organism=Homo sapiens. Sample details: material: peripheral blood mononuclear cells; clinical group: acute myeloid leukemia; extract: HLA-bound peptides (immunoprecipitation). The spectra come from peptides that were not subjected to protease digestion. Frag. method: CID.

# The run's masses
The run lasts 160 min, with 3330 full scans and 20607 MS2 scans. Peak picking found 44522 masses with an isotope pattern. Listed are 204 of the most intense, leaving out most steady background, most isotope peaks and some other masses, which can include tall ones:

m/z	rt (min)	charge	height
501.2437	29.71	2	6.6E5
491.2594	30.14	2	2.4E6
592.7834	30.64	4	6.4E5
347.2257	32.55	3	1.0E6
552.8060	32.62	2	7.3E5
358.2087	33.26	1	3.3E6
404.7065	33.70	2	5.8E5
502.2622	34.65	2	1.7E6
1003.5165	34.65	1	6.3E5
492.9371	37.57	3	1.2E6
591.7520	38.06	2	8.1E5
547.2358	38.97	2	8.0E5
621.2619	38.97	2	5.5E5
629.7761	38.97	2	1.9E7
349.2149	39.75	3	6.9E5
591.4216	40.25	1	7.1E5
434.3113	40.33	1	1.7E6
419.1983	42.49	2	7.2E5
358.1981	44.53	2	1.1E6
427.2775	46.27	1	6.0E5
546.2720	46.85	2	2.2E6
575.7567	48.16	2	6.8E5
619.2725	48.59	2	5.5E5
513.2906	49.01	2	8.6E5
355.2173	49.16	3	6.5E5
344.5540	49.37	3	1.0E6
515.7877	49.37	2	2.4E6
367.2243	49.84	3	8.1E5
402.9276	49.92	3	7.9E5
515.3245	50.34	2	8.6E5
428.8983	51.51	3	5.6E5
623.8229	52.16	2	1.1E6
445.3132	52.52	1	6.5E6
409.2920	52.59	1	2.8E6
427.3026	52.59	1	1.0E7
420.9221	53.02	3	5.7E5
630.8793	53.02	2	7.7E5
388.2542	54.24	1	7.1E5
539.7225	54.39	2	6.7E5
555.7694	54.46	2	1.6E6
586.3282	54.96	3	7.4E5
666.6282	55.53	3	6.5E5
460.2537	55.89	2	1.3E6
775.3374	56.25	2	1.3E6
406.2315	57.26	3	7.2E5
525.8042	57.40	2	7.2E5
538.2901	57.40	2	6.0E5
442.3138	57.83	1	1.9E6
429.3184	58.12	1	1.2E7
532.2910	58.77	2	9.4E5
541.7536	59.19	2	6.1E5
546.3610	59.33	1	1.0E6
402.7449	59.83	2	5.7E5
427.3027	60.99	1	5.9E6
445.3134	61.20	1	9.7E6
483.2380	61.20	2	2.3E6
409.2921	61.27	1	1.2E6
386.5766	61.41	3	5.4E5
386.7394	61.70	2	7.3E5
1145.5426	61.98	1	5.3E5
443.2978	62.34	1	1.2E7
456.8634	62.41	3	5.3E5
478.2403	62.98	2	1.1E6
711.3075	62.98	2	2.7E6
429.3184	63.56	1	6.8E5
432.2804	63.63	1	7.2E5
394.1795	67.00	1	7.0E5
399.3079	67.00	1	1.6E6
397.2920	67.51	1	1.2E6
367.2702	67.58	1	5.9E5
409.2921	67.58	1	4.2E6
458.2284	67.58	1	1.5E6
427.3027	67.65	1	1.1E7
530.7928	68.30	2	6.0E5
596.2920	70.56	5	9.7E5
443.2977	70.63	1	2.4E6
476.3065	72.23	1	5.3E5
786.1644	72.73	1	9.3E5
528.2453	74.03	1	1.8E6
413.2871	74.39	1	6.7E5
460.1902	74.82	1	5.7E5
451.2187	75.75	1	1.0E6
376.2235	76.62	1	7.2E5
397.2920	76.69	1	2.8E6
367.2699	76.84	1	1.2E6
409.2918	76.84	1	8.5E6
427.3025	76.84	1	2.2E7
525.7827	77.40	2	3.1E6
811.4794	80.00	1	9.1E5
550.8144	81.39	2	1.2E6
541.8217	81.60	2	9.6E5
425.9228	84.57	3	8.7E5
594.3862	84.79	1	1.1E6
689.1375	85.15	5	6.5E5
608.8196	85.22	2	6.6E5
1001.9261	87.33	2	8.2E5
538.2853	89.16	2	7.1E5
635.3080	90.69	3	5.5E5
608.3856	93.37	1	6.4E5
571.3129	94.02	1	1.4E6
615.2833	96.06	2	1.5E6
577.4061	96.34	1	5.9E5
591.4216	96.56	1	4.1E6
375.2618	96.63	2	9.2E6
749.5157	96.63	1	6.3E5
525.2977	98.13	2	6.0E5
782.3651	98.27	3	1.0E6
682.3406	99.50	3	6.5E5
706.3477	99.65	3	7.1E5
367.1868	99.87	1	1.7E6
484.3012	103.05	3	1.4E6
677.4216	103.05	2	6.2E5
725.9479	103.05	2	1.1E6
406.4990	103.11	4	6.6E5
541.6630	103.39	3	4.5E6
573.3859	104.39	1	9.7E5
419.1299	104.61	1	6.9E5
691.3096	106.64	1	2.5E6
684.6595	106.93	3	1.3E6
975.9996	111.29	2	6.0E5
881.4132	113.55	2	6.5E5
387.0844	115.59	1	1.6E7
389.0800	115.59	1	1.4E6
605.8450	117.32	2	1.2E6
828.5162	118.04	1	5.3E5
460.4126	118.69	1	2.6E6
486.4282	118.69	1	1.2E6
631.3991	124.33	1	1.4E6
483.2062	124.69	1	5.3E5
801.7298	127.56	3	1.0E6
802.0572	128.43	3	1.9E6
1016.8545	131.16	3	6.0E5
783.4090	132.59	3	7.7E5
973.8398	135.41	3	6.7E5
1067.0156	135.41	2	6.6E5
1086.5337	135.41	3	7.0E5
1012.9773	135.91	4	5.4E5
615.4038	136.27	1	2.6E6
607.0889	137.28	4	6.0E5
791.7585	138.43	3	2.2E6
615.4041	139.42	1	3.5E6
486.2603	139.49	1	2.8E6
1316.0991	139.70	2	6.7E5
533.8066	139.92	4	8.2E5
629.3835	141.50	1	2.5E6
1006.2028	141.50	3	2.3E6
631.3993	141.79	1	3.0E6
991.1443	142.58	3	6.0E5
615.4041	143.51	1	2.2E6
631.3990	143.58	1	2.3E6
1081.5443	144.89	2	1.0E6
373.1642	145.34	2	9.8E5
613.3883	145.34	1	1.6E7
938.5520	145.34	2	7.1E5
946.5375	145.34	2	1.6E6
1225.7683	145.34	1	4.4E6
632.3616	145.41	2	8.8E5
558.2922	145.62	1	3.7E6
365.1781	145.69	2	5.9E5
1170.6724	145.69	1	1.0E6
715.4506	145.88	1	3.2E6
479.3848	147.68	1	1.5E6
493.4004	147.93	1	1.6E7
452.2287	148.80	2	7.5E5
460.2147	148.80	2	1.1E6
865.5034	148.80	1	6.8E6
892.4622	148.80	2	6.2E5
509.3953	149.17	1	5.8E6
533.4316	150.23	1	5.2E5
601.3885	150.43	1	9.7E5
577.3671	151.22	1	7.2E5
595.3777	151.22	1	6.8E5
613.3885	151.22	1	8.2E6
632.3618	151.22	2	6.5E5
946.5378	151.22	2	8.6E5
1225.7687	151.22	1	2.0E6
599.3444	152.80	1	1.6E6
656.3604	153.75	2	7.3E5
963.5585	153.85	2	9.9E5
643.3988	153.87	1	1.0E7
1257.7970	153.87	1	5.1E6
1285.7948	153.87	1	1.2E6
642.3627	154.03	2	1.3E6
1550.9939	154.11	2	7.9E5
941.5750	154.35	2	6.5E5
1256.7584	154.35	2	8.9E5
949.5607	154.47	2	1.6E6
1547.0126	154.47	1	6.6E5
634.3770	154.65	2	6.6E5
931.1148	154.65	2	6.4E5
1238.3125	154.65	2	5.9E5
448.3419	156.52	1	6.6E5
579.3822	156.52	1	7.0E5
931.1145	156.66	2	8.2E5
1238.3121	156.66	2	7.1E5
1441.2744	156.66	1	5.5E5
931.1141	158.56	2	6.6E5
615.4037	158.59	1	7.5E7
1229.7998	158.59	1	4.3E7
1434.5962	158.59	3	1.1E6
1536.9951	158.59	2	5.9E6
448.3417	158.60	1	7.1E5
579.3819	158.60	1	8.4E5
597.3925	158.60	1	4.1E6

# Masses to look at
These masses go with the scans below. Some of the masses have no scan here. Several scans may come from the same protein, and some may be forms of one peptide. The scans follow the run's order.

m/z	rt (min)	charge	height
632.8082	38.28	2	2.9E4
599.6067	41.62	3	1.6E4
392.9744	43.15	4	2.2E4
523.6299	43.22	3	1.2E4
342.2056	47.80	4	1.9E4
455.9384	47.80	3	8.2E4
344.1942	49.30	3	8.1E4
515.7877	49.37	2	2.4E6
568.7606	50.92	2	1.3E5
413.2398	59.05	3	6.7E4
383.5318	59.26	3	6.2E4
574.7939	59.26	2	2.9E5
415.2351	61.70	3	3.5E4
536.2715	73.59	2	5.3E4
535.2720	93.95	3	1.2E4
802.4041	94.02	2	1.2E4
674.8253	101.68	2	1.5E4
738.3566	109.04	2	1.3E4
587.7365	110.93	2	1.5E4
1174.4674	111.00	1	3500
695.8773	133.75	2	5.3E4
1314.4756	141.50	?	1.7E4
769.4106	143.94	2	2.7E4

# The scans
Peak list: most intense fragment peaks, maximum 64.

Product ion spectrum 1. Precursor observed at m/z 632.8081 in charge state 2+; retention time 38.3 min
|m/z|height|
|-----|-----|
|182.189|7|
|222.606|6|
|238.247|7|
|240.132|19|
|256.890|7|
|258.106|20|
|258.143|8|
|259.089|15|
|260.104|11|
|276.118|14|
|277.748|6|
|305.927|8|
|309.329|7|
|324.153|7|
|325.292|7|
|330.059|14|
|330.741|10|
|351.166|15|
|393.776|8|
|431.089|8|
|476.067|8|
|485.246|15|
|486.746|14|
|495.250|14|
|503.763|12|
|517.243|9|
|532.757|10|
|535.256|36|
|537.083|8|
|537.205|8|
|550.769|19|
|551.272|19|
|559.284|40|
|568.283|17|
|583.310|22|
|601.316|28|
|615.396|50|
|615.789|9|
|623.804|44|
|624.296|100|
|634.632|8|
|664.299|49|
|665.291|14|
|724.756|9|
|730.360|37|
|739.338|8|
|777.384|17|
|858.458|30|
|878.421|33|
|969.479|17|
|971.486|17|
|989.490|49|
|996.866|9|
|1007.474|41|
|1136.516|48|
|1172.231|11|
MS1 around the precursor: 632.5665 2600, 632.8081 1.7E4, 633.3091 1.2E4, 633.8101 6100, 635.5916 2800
Peptide call: KEETIEKMQE
How sure: 99%
Source protein: Large ribosomal subunit protein uL24 (RPL26, P61254)
Explained peaks: [(624.296, "precursor-NH3++"), (989.490, "b_8"), (664.299, "y_5"), (1136.516, "y_9"), (623.804, "precursor-H2O++"), (1007.474, "y_8"), (559.284, "b_9++"), (730.360, "b_6"), (535.256, "y_4"), (878.421, "y_7"), (858.458, "b_7"), (601.316, "b_5"), (583.310, "b_5-H2O"), (258.106, "y_2-H2O"), (551.272, "b_9-NH3++ M+1"), (240.132, "b_2-H2O"), (550.769, "b_9-NH3++"), (777.384, "y_6"), (971.486, "b_8-H2O"), (259.089, "y_2-NH3"), (495.250, "b_8++"), (486.746, "b_8-NH3++"), (276.118, "y_2"), (260.104, "internal MQ"), (517.243, "y_4-H2O"), (258.143, "b_2")]

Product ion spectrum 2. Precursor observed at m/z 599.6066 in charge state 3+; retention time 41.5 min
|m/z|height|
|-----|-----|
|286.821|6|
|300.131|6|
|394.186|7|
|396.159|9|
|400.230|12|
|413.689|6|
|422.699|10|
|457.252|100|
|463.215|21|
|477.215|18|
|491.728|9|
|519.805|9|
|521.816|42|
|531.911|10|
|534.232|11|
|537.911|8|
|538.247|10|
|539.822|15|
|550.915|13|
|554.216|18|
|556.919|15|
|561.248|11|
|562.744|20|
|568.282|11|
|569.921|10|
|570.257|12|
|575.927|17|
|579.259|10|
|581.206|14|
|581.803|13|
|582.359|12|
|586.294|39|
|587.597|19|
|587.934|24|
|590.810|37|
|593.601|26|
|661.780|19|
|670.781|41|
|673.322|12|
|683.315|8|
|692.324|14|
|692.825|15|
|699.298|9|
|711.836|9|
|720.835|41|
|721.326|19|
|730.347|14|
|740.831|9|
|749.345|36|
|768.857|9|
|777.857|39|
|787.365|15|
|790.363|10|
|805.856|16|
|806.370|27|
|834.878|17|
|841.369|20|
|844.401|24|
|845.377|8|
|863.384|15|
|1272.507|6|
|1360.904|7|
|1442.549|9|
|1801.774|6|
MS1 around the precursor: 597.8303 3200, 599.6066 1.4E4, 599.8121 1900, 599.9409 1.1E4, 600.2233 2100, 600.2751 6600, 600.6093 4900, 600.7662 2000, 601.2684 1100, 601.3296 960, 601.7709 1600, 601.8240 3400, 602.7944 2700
Peptide call: AGGGGGGGRYYGGGSEGGRAP
How sure: 99%
Source protein: Heterogeneous nuclear ribonucleoprotein L (HNRNPL, P14866)
Explained peaks: [(457.252, "y_5"), (670.781, "b_16++"), (720.835, "y_15++"), (777.857, "y_17++"), (586.294, "y_6"), (749.345, "y_16++"), (806.370, "y_18++"), (593.601, "precursor-H2O+++"), (844.401, "y_10"), (562.744, "b_14++"), (841.369, "b_20++"), (661.780, "b_16-H2O++"), (477.215, "b_11++"), (834.878, "y_19++"), (575.927, "y_20+++"), (805.856, "b_19++"), (787.365, "y_9"), (692.825, "y_14++ M+1"), (863.384, "y_20++"), (556.919, "y_19+++"), (692.324, "y_14++"), (730.347, "y_8"), (673.322, "y_7"), (400.230, "y_4"), (568.282, "y_6-H2O"), (534.232, "b_13++"), (790.363, "b_10"), (422.699, "y_10++"), (538.247, "y_18+++ M+1"), (740.831, "y_16-NH3++"), (699.298, "b_17++"), (396.159, "b_7-H2O"), (711.836, "y_15-H2O++"), (768.857, "y_17-H2O++"), (537.911, "y_18+++"), (683.315, "y_14-H2O++"), (394.186, "y_9++"), (413.689, "y_10-H2O++"), (300.131, "b_5")]

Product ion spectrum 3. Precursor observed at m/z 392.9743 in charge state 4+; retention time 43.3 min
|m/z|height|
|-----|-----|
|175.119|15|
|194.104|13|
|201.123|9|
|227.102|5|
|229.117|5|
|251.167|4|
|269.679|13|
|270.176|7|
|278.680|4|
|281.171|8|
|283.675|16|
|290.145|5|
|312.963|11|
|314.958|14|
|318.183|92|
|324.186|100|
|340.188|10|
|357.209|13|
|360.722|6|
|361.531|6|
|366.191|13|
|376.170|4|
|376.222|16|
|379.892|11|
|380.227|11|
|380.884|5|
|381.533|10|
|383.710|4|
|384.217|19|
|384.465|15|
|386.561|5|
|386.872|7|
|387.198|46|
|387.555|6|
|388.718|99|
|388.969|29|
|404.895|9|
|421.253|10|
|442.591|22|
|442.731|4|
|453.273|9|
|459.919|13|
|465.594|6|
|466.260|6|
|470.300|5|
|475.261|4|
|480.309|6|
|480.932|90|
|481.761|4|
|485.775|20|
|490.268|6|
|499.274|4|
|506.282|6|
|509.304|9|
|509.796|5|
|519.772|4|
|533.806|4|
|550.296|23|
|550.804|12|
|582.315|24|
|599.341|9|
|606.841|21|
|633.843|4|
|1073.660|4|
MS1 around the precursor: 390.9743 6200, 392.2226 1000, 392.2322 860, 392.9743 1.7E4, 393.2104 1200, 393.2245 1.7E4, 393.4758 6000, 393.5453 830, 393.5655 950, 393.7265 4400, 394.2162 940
Peptide call: KDILEEKRAVPDR
How sure: 99%
Source protein: HLA class II histocompatibility antigen, DP beta 1 chain (HLA-DPB1, P04440)
Explained peaks: [(324.186, "y_8+++"), (388.718, "precursor-NH3++++"), (480.932, "y_12+++"), (387.198, "y_3"), (388.969, "precursor-NH3++++ M+1"), (582.315, "b_5-NH3"), (550.296, "y_9++"), (442.591, "y_11+++"), (606.841, "y_10++"), (485.775, "y_8++"), (175.119, "y_1"), (357.209, "b_3"), (194.104, "y_3++"), (421.253, "y_7++"), (340.188, "b_3-NH3"), (453.273, "b_4-NH3"), (201.123, "internal DI-CO"), (404.895, "y_10+++"), (599.341, "b_5"), (281.171, "y_7+++"), (465.594, "b_12+++"), (470.300, "b_4"), (229.117, "internal DI"), (227.102, "b_2-NH3"), (290.145, "y_2"), (533.806, "b_9-NH3++")]

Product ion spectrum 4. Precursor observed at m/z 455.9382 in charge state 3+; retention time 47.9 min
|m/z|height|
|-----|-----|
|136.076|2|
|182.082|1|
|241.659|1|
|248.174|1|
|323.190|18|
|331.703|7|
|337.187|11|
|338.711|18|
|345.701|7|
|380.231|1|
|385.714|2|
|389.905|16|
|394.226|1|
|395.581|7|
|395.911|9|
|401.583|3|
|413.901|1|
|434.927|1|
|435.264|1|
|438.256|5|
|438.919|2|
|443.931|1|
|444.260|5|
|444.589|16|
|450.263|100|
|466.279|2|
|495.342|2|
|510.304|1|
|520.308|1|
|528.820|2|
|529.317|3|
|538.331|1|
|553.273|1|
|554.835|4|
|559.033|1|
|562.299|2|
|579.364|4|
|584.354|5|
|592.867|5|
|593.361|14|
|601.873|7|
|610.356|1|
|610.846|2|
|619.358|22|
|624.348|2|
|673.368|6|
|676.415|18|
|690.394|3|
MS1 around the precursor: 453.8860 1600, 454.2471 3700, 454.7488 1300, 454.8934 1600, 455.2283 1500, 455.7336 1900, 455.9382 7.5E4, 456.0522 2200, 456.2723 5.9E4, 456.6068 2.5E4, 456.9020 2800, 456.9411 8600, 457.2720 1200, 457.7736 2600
Peptide call: KERLYPLRKY
How sure: 99%
Source protein: Large ribosomal subunit protein uL29 (RPL35, P42766)
Explained peaks: [(450.263, "precursor-NH3+++"), (619.358, "y_9++"), (338.711, "y_5++"), (676.415, "y_5"), (337.187, "b_5-NH3++"), (345.701, "b_5++"), (673.368, "b_5-NH3"), (592.867, "b_9++"), (584.354, "b_9-NH3++"), (579.364, "y_4"), (554.835, "y_8++"), (690.394, "b_5"), (562.299, "internal ERLY"), (528.820, "b_8++"), (385.714, "b_6-NH3++"), (610.846, "y_9-NH3++"), (466.279, "y_3"), (136.076, "imm(Y)"), (495.342, "internal PLRK"), (520.308, "b_8-NH3++"), (610.356, "y_9-H2O++"), (394.226, "b_6++"), (510.304, "b_4-NH3"), (182.082, "y_1")]

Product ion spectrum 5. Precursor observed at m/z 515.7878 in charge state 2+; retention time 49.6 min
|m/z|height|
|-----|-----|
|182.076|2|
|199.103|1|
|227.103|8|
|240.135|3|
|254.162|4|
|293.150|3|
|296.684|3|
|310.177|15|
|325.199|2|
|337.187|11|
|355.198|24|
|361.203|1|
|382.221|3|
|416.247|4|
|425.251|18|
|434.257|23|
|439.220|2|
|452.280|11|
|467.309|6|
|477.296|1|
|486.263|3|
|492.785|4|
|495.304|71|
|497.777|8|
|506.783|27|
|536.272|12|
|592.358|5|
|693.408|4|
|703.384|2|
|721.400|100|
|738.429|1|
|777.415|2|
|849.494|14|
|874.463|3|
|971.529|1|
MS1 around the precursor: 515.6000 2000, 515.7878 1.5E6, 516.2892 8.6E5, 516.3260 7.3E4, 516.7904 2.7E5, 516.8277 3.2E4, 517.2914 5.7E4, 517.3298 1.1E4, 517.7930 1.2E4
Peptide call: RPAGLPEKY
How sure: 99%
Source protein: Serum amyloid A-1 protein (SAA1, P0DJI8) (or a close relative)
Explained peaks: [(721.400, "b_7"), (495.304, "b_5"), (506.783, "precursor-H2O++"), (355.198, "internal PEK"), (425.251, "b_8++"), (310.177, "y_2"), (849.494, "b_8"), (536.272, "y_4"), (337.187, "internal PEK-H2O"), (227.103, "internal PE"), (467.309, "a_5"), (592.358, "b_6"), (416.247, "b_8-H2O++"), (693.408, "a_7"), (254.162, "b_2"), (874.463, "y_8"), (296.684, "b_6++"), (382.221, "b_4"), (293.150, "y_2-NH3"), (703.384, "b_7-H2O"), (777.415, "y_7"), (325.199, "b_3"), (439.220, "y_3"), (477.296, "b_5-H2O"), (361.203, "b_7++")]

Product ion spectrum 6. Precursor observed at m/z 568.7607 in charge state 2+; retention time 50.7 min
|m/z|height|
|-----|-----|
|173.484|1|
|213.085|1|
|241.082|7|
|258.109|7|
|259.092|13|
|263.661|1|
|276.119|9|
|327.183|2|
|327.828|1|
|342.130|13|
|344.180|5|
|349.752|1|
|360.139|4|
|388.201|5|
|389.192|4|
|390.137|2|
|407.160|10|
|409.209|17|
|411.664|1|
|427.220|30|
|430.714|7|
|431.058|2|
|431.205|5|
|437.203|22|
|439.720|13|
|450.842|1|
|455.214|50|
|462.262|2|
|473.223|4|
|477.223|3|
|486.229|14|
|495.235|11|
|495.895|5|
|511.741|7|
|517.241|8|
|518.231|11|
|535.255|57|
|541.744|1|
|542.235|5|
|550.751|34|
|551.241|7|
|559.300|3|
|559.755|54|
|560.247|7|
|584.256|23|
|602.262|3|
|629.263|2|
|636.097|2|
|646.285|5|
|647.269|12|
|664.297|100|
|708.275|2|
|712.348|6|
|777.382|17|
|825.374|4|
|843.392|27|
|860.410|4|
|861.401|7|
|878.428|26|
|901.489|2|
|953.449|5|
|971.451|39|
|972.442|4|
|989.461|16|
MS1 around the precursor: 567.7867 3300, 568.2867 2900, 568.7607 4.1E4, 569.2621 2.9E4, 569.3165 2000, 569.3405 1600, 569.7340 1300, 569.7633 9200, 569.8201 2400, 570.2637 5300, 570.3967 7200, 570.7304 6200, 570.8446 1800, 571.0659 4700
Against scan 1, the neutral mass is about 128.09 Da lighter. Recurring here: that scan's y_2, y_4, y_5, y_6 and y_7. Moved by the same mass, divided by the ion's charge: scan 1's b_5 to 473.223 (b_4 here), b_6 to 602.262 (b_5 here), b_8 to 861.401 (b_7 here), b_8++ to 431.205 (b_7++ here), b_9++ to 495.235 (b_8++ here).
Peptide call: EETIEKMQE
How sure: 99%
Source protein: Large ribosomal subunit protein uL24 (RPL26, P61254)
Explained peaks: [(664.297, "y_5"), (535.255, "y_4"), (559.755, "precursor-H2O++"), (455.214, "b_4-H2O"), (971.451, "b_8-H2O"), (843.392, "b_7-H2O"), (878.428, "y_7"), (584.256, "b_5-H2O"), (777.382, "y_6"), (989.461, "b_8"), (486.229, "b_8-H2O++"), (439.720, "y_7++"), (259.092, "b_2"), (342.130, "b_3-H2O"), (647.269, "y_5-NH3"), (495.235, "b_8++"), (518.231, "y_4-NH3"), (407.160, "y_3"), (276.119, "y_2"), (517.241, "y_4-H2O"), (861.401, "b_7"), (430.714, "y_7-H2O++"), (560.247, "precursor-NH3++"), (258.109, "y_2-H2O"), (241.082, "b_2-H2O"), (712.348, "b_6-H2O"), (646.285, "y_5-H2O"), (388.201, "internal KMQ"), (344.180, "internal ETI"), (431.205, "b_7++"), (860.410, "y_7-H2O"), (972.442, "b_8-NH3"), (360.139, "b_3"), (389.192, "y_6++"), (473.223, "b_4"), (602.262, "b_5"), (390.137, "y_3-NH3")]

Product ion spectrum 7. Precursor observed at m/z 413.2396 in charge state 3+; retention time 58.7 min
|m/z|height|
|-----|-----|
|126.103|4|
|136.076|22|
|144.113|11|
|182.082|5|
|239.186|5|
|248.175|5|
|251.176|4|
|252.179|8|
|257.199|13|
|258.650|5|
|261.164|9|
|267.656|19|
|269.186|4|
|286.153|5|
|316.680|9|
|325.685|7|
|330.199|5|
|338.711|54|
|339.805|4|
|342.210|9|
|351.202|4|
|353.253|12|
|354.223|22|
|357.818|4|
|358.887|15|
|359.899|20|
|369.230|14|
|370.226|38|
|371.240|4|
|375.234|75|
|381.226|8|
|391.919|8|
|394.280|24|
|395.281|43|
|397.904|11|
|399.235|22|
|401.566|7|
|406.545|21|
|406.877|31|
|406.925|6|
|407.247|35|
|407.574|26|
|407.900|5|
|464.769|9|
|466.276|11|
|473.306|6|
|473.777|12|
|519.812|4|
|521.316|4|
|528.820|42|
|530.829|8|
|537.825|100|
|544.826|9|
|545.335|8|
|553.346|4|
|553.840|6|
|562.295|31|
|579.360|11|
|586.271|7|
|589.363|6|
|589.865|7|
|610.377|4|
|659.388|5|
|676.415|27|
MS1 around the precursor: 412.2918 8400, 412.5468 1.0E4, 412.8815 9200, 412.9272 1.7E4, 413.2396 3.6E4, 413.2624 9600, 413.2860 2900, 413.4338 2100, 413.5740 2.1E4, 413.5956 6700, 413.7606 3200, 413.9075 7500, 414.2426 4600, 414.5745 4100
Against scan 4, this peptide measures about 128.10 Da lighter. Shared peaks include scan 4's y_1, y_3, y_4, y_5 and y_5++. Shifted by that mass, divided by the ion's charge: scan 4's b_5 to 562.295 (b_4 here), b_8++ to 464.769 (b_7++ here), b_9++ to 528.820 (b_8++ here).
Peptide call: ERLYPLRKY
How sure: 99%
Source protein: Large ribosomal subunit protein uL29 (RPL35, P42766)
Explained peaks: [(338.711, "y_5++"), (528.820, "b_8++"), (370.226, "y_8+++"), (562.295, "b_4"), (676.415, "y_5"), (136.076, "imm(Y)"), (399.235, "b_3"), (579.360, "y_4"), (466.276, "y_3"), (464.769, "b_7++"), (381.226, "b_3-H2O"), (330.199, "y_5-NH3++"), (182.082, "y_1"), (286.153, "b_2"), (659.388, "y_5-NH3"), (519.812, "b_8-H2O++"), (371.240, "a_3")]

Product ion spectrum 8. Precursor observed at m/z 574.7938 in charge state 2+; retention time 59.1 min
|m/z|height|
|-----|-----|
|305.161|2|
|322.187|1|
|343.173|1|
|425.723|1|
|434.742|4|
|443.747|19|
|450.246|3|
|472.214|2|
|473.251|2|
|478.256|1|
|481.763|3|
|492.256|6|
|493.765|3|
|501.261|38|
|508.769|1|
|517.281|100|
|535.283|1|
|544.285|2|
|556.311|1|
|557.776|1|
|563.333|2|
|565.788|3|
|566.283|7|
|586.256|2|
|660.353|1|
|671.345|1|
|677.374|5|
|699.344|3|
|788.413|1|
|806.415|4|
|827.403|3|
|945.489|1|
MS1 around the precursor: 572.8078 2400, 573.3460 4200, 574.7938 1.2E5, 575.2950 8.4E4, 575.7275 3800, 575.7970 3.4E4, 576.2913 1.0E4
Peptide call: DARENIQRF
How sure: 99%
Source protein: Serum amyloid A-1 protein (SAA1, P0DJI8)
Explained peaks: [(517.281, "y_8++"), (566.283, "precursor-NH3++"), (492.256, "b_8++"), (677.374, "y_5"), (806.415, "y_6"), (827.403, "b_7"), (699.344, "b_6"), (450.246, "y_3"), (481.763, "y_7++"), (565.788, "precursor-H2O++"), (305.161, "y_2-NH3"), (473.251, "y_7-NH3++"), (563.333, "y_4"), (472.214, "b_4"), (586.256, "b_5"), (671.345, "a_6"), (508.769, "y_8-NH3++"), (343.173, "b_3"), (660.353, "y_5-NH3"), (322.187, "y_2"), (788.413, "y_6-H2O"), (945.489, "y_7-NH3")]

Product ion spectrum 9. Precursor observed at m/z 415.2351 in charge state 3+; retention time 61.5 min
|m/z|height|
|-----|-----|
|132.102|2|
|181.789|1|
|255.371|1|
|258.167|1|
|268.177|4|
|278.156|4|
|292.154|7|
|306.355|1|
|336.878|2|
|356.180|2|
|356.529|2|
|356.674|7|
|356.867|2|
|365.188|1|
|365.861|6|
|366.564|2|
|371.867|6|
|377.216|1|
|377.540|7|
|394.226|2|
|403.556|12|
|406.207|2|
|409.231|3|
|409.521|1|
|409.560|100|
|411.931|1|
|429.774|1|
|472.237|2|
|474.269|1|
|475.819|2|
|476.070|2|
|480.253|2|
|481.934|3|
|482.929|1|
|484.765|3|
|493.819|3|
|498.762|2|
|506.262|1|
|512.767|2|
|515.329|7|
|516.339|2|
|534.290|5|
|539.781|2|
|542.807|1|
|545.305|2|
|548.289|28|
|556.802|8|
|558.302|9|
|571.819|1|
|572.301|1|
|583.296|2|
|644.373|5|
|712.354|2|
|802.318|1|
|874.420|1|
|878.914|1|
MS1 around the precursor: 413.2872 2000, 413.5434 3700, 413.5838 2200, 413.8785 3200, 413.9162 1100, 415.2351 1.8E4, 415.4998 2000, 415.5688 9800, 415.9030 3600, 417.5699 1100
Peptide call: KRWEEVRGAL
How sure: 99%
Source protein: Thromboxane-A synthase (TBXAS1, P24557)
Explained peaks: [(409.560, "precursor-NH3+++"), (548.289, "b_9-NH3++"), (558.302, "y_9++"), (556.802, "b_9++"), (356.674, "b_5-NH3++"), (515.329, "y_5"), (292.154, "b_4-NH3++"), (644.373, "y_6"), (268.177, "b_2-NH3"), (409.231, "precursor-H2O+++"), (512.767, "b_8-NH3++"), (480.253, "y_8++"), (583.296, "b_4-NH3"), (406.207, "b_6-NH3++"), (356.180, "b_5-H2O++"), (132.102, "y_1"), (258.167, "y_5++"), (365.188, "b_5++")]

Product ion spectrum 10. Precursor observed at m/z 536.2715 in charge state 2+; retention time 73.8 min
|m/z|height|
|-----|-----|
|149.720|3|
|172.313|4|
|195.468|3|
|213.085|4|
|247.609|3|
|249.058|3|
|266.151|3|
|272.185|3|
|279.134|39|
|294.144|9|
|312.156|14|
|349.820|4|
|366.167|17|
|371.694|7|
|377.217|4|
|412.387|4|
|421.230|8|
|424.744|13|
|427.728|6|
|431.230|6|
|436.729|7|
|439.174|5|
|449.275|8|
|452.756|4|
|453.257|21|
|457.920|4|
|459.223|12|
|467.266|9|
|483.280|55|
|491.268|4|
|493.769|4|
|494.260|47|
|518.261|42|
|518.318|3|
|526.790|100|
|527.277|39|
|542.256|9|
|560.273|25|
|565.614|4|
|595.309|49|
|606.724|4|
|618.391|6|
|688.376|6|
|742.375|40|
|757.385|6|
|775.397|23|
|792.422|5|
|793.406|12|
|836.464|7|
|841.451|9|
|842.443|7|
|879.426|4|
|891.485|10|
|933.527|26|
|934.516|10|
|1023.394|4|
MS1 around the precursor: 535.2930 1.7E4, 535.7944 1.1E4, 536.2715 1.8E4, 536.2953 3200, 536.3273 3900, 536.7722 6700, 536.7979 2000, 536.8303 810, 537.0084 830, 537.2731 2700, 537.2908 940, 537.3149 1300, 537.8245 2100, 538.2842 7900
Peptide call: ETVFTKSPY
How sure: 99%
Source protein: Small ribosomal subunit protein uS5 (RPS2, P15880)
Explained peaks: [(595.309, "y_5"), (494.260, "y_4"), (742.375, "y_6"), (279.134, "y_2"), (527.277, "precursor-H2O++"), (560.273, "b_5-H2O"), (775.397, "b_7-H2O"), (366.167, "y_3"), (312.156, "b_3-H2O"), (459.223, "b_4-H2O"), (793.406, "b_7"), (841.451, "y_7"), (421.230, "y_7++"), (436.729, "b_8-H2O++"), (371.694, "y_6++"), (688.376, "b_6-H2O"), (377.217, "internal FTK"), (213.085, "b_2-H2O")]

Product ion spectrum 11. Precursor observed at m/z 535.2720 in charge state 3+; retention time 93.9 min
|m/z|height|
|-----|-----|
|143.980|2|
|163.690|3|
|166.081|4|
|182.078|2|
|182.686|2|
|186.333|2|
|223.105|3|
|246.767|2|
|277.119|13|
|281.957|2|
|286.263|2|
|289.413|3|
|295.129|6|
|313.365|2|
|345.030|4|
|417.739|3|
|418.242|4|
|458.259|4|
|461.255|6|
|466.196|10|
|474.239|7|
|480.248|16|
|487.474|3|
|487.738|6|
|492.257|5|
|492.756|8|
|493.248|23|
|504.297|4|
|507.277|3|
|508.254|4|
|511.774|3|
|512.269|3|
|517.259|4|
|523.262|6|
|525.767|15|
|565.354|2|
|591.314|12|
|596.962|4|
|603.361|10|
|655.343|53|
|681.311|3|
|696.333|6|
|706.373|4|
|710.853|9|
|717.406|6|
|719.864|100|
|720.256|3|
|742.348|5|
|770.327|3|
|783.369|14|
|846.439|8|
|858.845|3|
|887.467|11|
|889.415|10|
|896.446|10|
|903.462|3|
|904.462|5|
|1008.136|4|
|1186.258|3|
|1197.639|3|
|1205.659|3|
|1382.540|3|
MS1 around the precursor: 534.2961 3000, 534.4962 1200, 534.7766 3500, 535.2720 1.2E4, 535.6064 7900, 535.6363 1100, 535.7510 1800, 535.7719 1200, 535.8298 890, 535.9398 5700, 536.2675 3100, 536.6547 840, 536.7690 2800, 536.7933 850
Peptide call: KETVFTKSPYQEF
How sure: 99%
Source protein: Small ribosomal subunit protein uS5 (RPS2, P15880)
Explained peaks: [(719.864, "b_12++"), (655.343, "b_11++"), (277.119, "y_2-H2O"), (591.314, "b_10++"), (710.853, "b_12-H2O++"), (461.255, "b_8++"), (295.129, "y_2"), (706.373, "b_6"), (458.259, "b_4"), (417.739, "b_7++"), (770.327, "y_6")]

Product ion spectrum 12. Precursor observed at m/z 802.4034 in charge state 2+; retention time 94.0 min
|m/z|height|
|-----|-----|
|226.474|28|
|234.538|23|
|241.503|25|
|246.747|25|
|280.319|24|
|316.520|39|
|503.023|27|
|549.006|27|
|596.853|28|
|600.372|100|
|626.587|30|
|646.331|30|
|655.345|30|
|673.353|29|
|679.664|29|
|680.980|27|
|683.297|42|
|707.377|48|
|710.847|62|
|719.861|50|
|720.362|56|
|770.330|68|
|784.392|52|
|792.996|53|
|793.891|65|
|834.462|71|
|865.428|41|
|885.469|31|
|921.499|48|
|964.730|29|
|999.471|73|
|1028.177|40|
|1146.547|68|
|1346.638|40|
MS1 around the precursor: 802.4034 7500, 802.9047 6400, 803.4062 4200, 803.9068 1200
The same neutral mass as scan 11, in a different charge state and at about the same time. Recurring here: scan 11's b_11++, b_12++ and y_6.
Peptide call: KETVFTKSPYQEF
How sure: 99%
Source protein: Small ribosomal subunit protein uS5 (RPS2, P15880)
Explained peaks: [(999.471, "y_8"), (834.462, "b_7"), (770.330, "y_6"), (1146.547, "y_9"), (793.891, "precursor-NH3++"), (710.847, "b_12-H2O++"), (720.362, "b_12++ M+1"), (719.861, "b_12++"), (921.499, "b_8"), (683.297, "y_5"), (1346.638, "y_11"), (655.345, "b_11++"), (646.331, "b_11-H2O++")]

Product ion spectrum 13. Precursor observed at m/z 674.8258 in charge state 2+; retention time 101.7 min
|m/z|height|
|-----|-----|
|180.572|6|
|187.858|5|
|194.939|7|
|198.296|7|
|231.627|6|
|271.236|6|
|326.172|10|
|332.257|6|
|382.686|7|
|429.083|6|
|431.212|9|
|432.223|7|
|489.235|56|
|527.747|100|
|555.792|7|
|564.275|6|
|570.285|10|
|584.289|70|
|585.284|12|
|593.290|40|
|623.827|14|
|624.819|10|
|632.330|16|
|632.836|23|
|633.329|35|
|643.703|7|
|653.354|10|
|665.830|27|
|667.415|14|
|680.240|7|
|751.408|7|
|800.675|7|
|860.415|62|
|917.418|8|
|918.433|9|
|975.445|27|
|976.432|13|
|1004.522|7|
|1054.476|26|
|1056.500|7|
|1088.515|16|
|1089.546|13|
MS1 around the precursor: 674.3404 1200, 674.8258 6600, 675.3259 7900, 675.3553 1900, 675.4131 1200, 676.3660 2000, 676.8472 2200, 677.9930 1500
Peptide call: YPLDPTTEHIY
How sure: 95%
Source protein: Ubiquitin-like modifier-activating enzyme 7 (UBA7, P41226)
Explained peaks: [(527.747, "b_9++"), (584.289, "b_10++"), (860.415, "y_7"), (489.235, "b_4"), (593.290, "y_10++"), (665.830, "precursor-H2O++"), (975.445, "y_8"), (1054.476, "b_9"), (1088.515, "y_9"), (326.172, "internal PLD"), (917.418, "b_8"), (432.223, "y_3")]

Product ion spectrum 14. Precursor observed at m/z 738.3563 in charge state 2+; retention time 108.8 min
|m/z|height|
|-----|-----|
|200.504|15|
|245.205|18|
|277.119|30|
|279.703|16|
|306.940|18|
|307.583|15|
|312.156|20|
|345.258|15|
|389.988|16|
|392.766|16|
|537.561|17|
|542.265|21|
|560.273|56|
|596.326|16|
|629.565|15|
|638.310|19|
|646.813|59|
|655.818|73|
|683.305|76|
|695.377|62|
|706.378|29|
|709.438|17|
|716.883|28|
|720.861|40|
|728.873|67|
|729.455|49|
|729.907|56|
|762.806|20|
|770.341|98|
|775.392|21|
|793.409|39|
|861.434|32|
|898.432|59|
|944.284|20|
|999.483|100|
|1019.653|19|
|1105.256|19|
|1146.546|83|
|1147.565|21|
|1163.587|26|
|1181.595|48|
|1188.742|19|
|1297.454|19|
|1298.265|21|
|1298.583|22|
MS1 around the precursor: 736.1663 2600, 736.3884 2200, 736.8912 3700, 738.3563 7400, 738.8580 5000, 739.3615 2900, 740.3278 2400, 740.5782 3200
Against scan 12, the neutral mass is about 128.09 Da lighter. Shared peaks include scan 12's y_5, y_6, y_8 and y_9. Moved by the same mass, divided by the ion's charge: scan 12's b_7 to 706.378 (b_6 here), b_8 to 793.409 (b_7 here), b_12++ to 655.818 (b_11++ here).
Peptide call: ETVFTKSPYQEF
How sure: 99%
Source protein: Small ribosomal subunit protein uS5 (RPS2, P15880)
Explained peaks: [(999.483, "y_8"), (770.341, "y_6"), (1146.546, "y_9"), (683.305, "y_5"), (655.818, "b_11++"), (646.813, "b_11-H2O++"), (898.432, "y_7"), (560.273, "b_5-H2O"), (1181.595, "b_10"), (793.409, "b_7"), (277.119, "y_2-H2O"), (706.378, "b_6"), (1163.587, "b_10-H2O"), (775.392, "b_7-H2O"), (312.156, "b_3-H2O")]

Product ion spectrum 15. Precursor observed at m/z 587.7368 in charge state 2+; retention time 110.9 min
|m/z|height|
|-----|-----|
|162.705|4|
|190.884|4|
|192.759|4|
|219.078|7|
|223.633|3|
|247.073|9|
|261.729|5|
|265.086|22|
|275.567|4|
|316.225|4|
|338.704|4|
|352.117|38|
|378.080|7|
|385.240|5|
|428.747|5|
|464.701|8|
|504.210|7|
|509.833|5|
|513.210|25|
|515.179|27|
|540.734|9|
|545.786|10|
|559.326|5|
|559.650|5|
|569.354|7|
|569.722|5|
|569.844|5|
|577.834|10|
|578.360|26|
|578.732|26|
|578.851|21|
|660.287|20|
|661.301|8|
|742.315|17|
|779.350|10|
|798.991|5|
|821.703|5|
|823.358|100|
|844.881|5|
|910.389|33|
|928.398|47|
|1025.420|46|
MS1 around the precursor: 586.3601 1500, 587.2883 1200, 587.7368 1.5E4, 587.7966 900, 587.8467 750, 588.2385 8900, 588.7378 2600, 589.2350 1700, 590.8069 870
Peptide call: DMWRAYSDM
How sure: 99%
Source protein: Serum amyloid A-1 protein (SAA1, P0DJI8) (or a close relative)
Explained peaks: [(823.358, "b_6"), (928.398, "y_7"), (1025.420, "b_8"), (352.117, "y_3"), (910.389, "b_7"), (515.179, "y_4"), (578.732, "precursor-H2O++"), (513.210, "b_8++"), (265.086, "y_2"), (660.287, "b_5"), (742.315, "y_6"), (247.073, "b_2"), (464.701, "y_7++"), (504.210, "b_8-H2O++"), (219.078, "a_2")]

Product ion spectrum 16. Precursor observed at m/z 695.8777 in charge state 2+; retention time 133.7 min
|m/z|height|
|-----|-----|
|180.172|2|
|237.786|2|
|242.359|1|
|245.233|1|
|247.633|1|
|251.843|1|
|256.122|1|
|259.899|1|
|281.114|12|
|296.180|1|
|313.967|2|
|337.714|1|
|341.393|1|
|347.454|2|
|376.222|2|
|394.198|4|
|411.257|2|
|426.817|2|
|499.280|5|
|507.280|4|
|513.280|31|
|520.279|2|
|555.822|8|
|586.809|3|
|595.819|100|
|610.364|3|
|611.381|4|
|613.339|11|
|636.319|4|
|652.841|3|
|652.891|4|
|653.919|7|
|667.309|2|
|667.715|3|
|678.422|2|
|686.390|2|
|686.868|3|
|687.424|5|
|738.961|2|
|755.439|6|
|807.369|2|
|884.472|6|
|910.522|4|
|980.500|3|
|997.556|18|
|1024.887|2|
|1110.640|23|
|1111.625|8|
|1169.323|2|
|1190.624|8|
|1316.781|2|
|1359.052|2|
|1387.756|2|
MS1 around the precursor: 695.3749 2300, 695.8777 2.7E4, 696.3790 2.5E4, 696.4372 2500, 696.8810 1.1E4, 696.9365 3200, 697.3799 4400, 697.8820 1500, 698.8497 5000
Peptide call: SLPIKESEIIDF
How sure: 99%
Source protein: Small ribosomal subunit protein uS5 (RPS2, P15880)
Explained peaks: [(595.819, "y_10++"), (1110.640, "b_10"), (997.556, "b_9"), (281.114, "y_2"), (613.339, "b_11++"), (555.822, "b_10++"), (1190.624, "y_10"), (884.472, "b_8"), (755.439, "b_7"), (499.280, "b_9++"), (394.198, "y_3"), (507.280, "y_4"), (636.319, "y_5"), (686.868, "precursor-H2O++"), (586.809, "y_10-H2O++"), (980.500, "y_8"), (411.257, "b_4")]

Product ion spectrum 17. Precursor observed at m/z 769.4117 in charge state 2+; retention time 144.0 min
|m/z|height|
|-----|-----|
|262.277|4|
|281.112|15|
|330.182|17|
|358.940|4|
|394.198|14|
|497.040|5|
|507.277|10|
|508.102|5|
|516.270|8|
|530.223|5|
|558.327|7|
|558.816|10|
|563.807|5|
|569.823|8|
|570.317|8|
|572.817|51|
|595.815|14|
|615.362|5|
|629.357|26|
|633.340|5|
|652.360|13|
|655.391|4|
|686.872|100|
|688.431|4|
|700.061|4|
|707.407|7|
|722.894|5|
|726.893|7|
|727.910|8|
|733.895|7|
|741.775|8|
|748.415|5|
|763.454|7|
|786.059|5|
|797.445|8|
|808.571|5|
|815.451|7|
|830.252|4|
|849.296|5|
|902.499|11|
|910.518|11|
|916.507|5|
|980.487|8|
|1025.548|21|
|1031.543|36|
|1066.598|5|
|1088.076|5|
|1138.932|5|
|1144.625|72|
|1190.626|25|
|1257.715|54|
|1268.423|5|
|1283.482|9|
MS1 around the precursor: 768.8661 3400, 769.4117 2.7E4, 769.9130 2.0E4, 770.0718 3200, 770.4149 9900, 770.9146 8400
Against scan 16, the neutral mass is about 147.07 Da heavier. Recurring here: scan 16's y_2, y_3, y_4, y_8, y_10 and y_10++. Shifted by that mass, divided by the ion's charge: scan 16's b_4 to 558.327 (b_5 here), b_7 to 902.499 (b_8 here), b_8 to 1031.543 (b_9 here), b_9 to 1144.625 (b_10 here), b_9++ to 572.817 (b_10++ here).
Peptide call: FSLPIKESEIIDF
How sure: 99%
Source protein: Small ribosomal subunit protein uS5 (RPS2, P15880)
Explained peaks: [(686.872, "b_12++"), (1144.625, "b_10"), (1257.715, "b_11"), (572.817, "b_10++"), (1031.543, "b_9"), (629.357, "b_11++"), (1190.626, "y_10"), (330.182, "b_3-H2O"), (281.112, "y_2"), (394.198, "y_3"), (595.815, "y_10++"), (652.360, "y_11++"), (902.499, "b_8"), (507.277, "y_4"), (797.445, "b_7-H2O"), (980.487, "y_8"), (516.270, "b_9++"), (558.327, "b_5"), (815.451, "b_7"), (563.807, "b_10-H2O++")]

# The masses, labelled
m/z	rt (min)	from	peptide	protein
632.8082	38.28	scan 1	KEETIEKMQE	RPL26
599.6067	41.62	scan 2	AGGGGGGGRYYGGGSEGGRAP	HNRNPL
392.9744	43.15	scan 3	KDILEEKRAVPDR	HLA-DPB1
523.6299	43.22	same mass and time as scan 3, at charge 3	KDILEEKRAVPDR	HLA-DPB1
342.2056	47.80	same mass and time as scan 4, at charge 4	KERLYPLRKY	RPL35
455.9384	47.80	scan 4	KERLYPLRKY	RPL35
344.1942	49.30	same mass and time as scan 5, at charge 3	RPAGLPEKY	SAA1 (or a close relative)
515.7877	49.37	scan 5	RPAGLPEKY	SAA1 (or a close relative)
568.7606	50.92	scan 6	EETIEKMQE	RPL26
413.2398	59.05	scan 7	ERLYPLRKY	RPL35
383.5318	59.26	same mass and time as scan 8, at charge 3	DARENIQRF	SAA1
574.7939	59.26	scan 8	DARENIQRF	SAA1
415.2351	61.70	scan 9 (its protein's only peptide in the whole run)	KRWEEVRGAL	TBXAS1 (rests on one peptide)
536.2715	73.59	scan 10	ETVFTKSPY	RPS2
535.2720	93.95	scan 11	KETVFTKSPYQEF	RPS2
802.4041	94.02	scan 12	KETVFTKSPYQEF	RPS2
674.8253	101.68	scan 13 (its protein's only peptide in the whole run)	YPLDPTTEHIY	UBA7 (rests on one peptide)
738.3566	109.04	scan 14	ETVFTKSPYQEF	RPS2
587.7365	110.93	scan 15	DMWRAYSDM	SAA1 (or a close relative)
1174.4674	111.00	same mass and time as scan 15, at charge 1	DMWRAYSDM	SAA1 (or a close relative)
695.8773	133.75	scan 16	SLPIKESEIIDF	RPS2
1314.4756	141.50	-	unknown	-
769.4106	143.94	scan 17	FSLPIKESEIIDF	RPS2

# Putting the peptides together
- Scans 1 and 6: 2 peptides of Large ribosomal subunit protein uL24 (RPL26, P61254). These scans cover residues 136-145 of its 145 residues.
- Scans 4 and 7: 2 peptides of Large ribosomal subunit protein uL29 (RPL35, P42766). These scans cover residues 110-119 of its 123 residues.
- Scans 5, 8 and 15: 3 peptides of Serum amyloid A-1 protein (SAA1, P0DJI8). These scans cover residues 34-42, 78-86 and 114-122 of its 122 residues. 2 of the peptides could also come from a close relative.
- Scans 10, 11, 12, 14, 16 and 17: 5 peptides of Small ribosomal subunit protein uS5 (RPS2, P15880). These scans cover residues 84-96 and 257-269 of its 293 residues.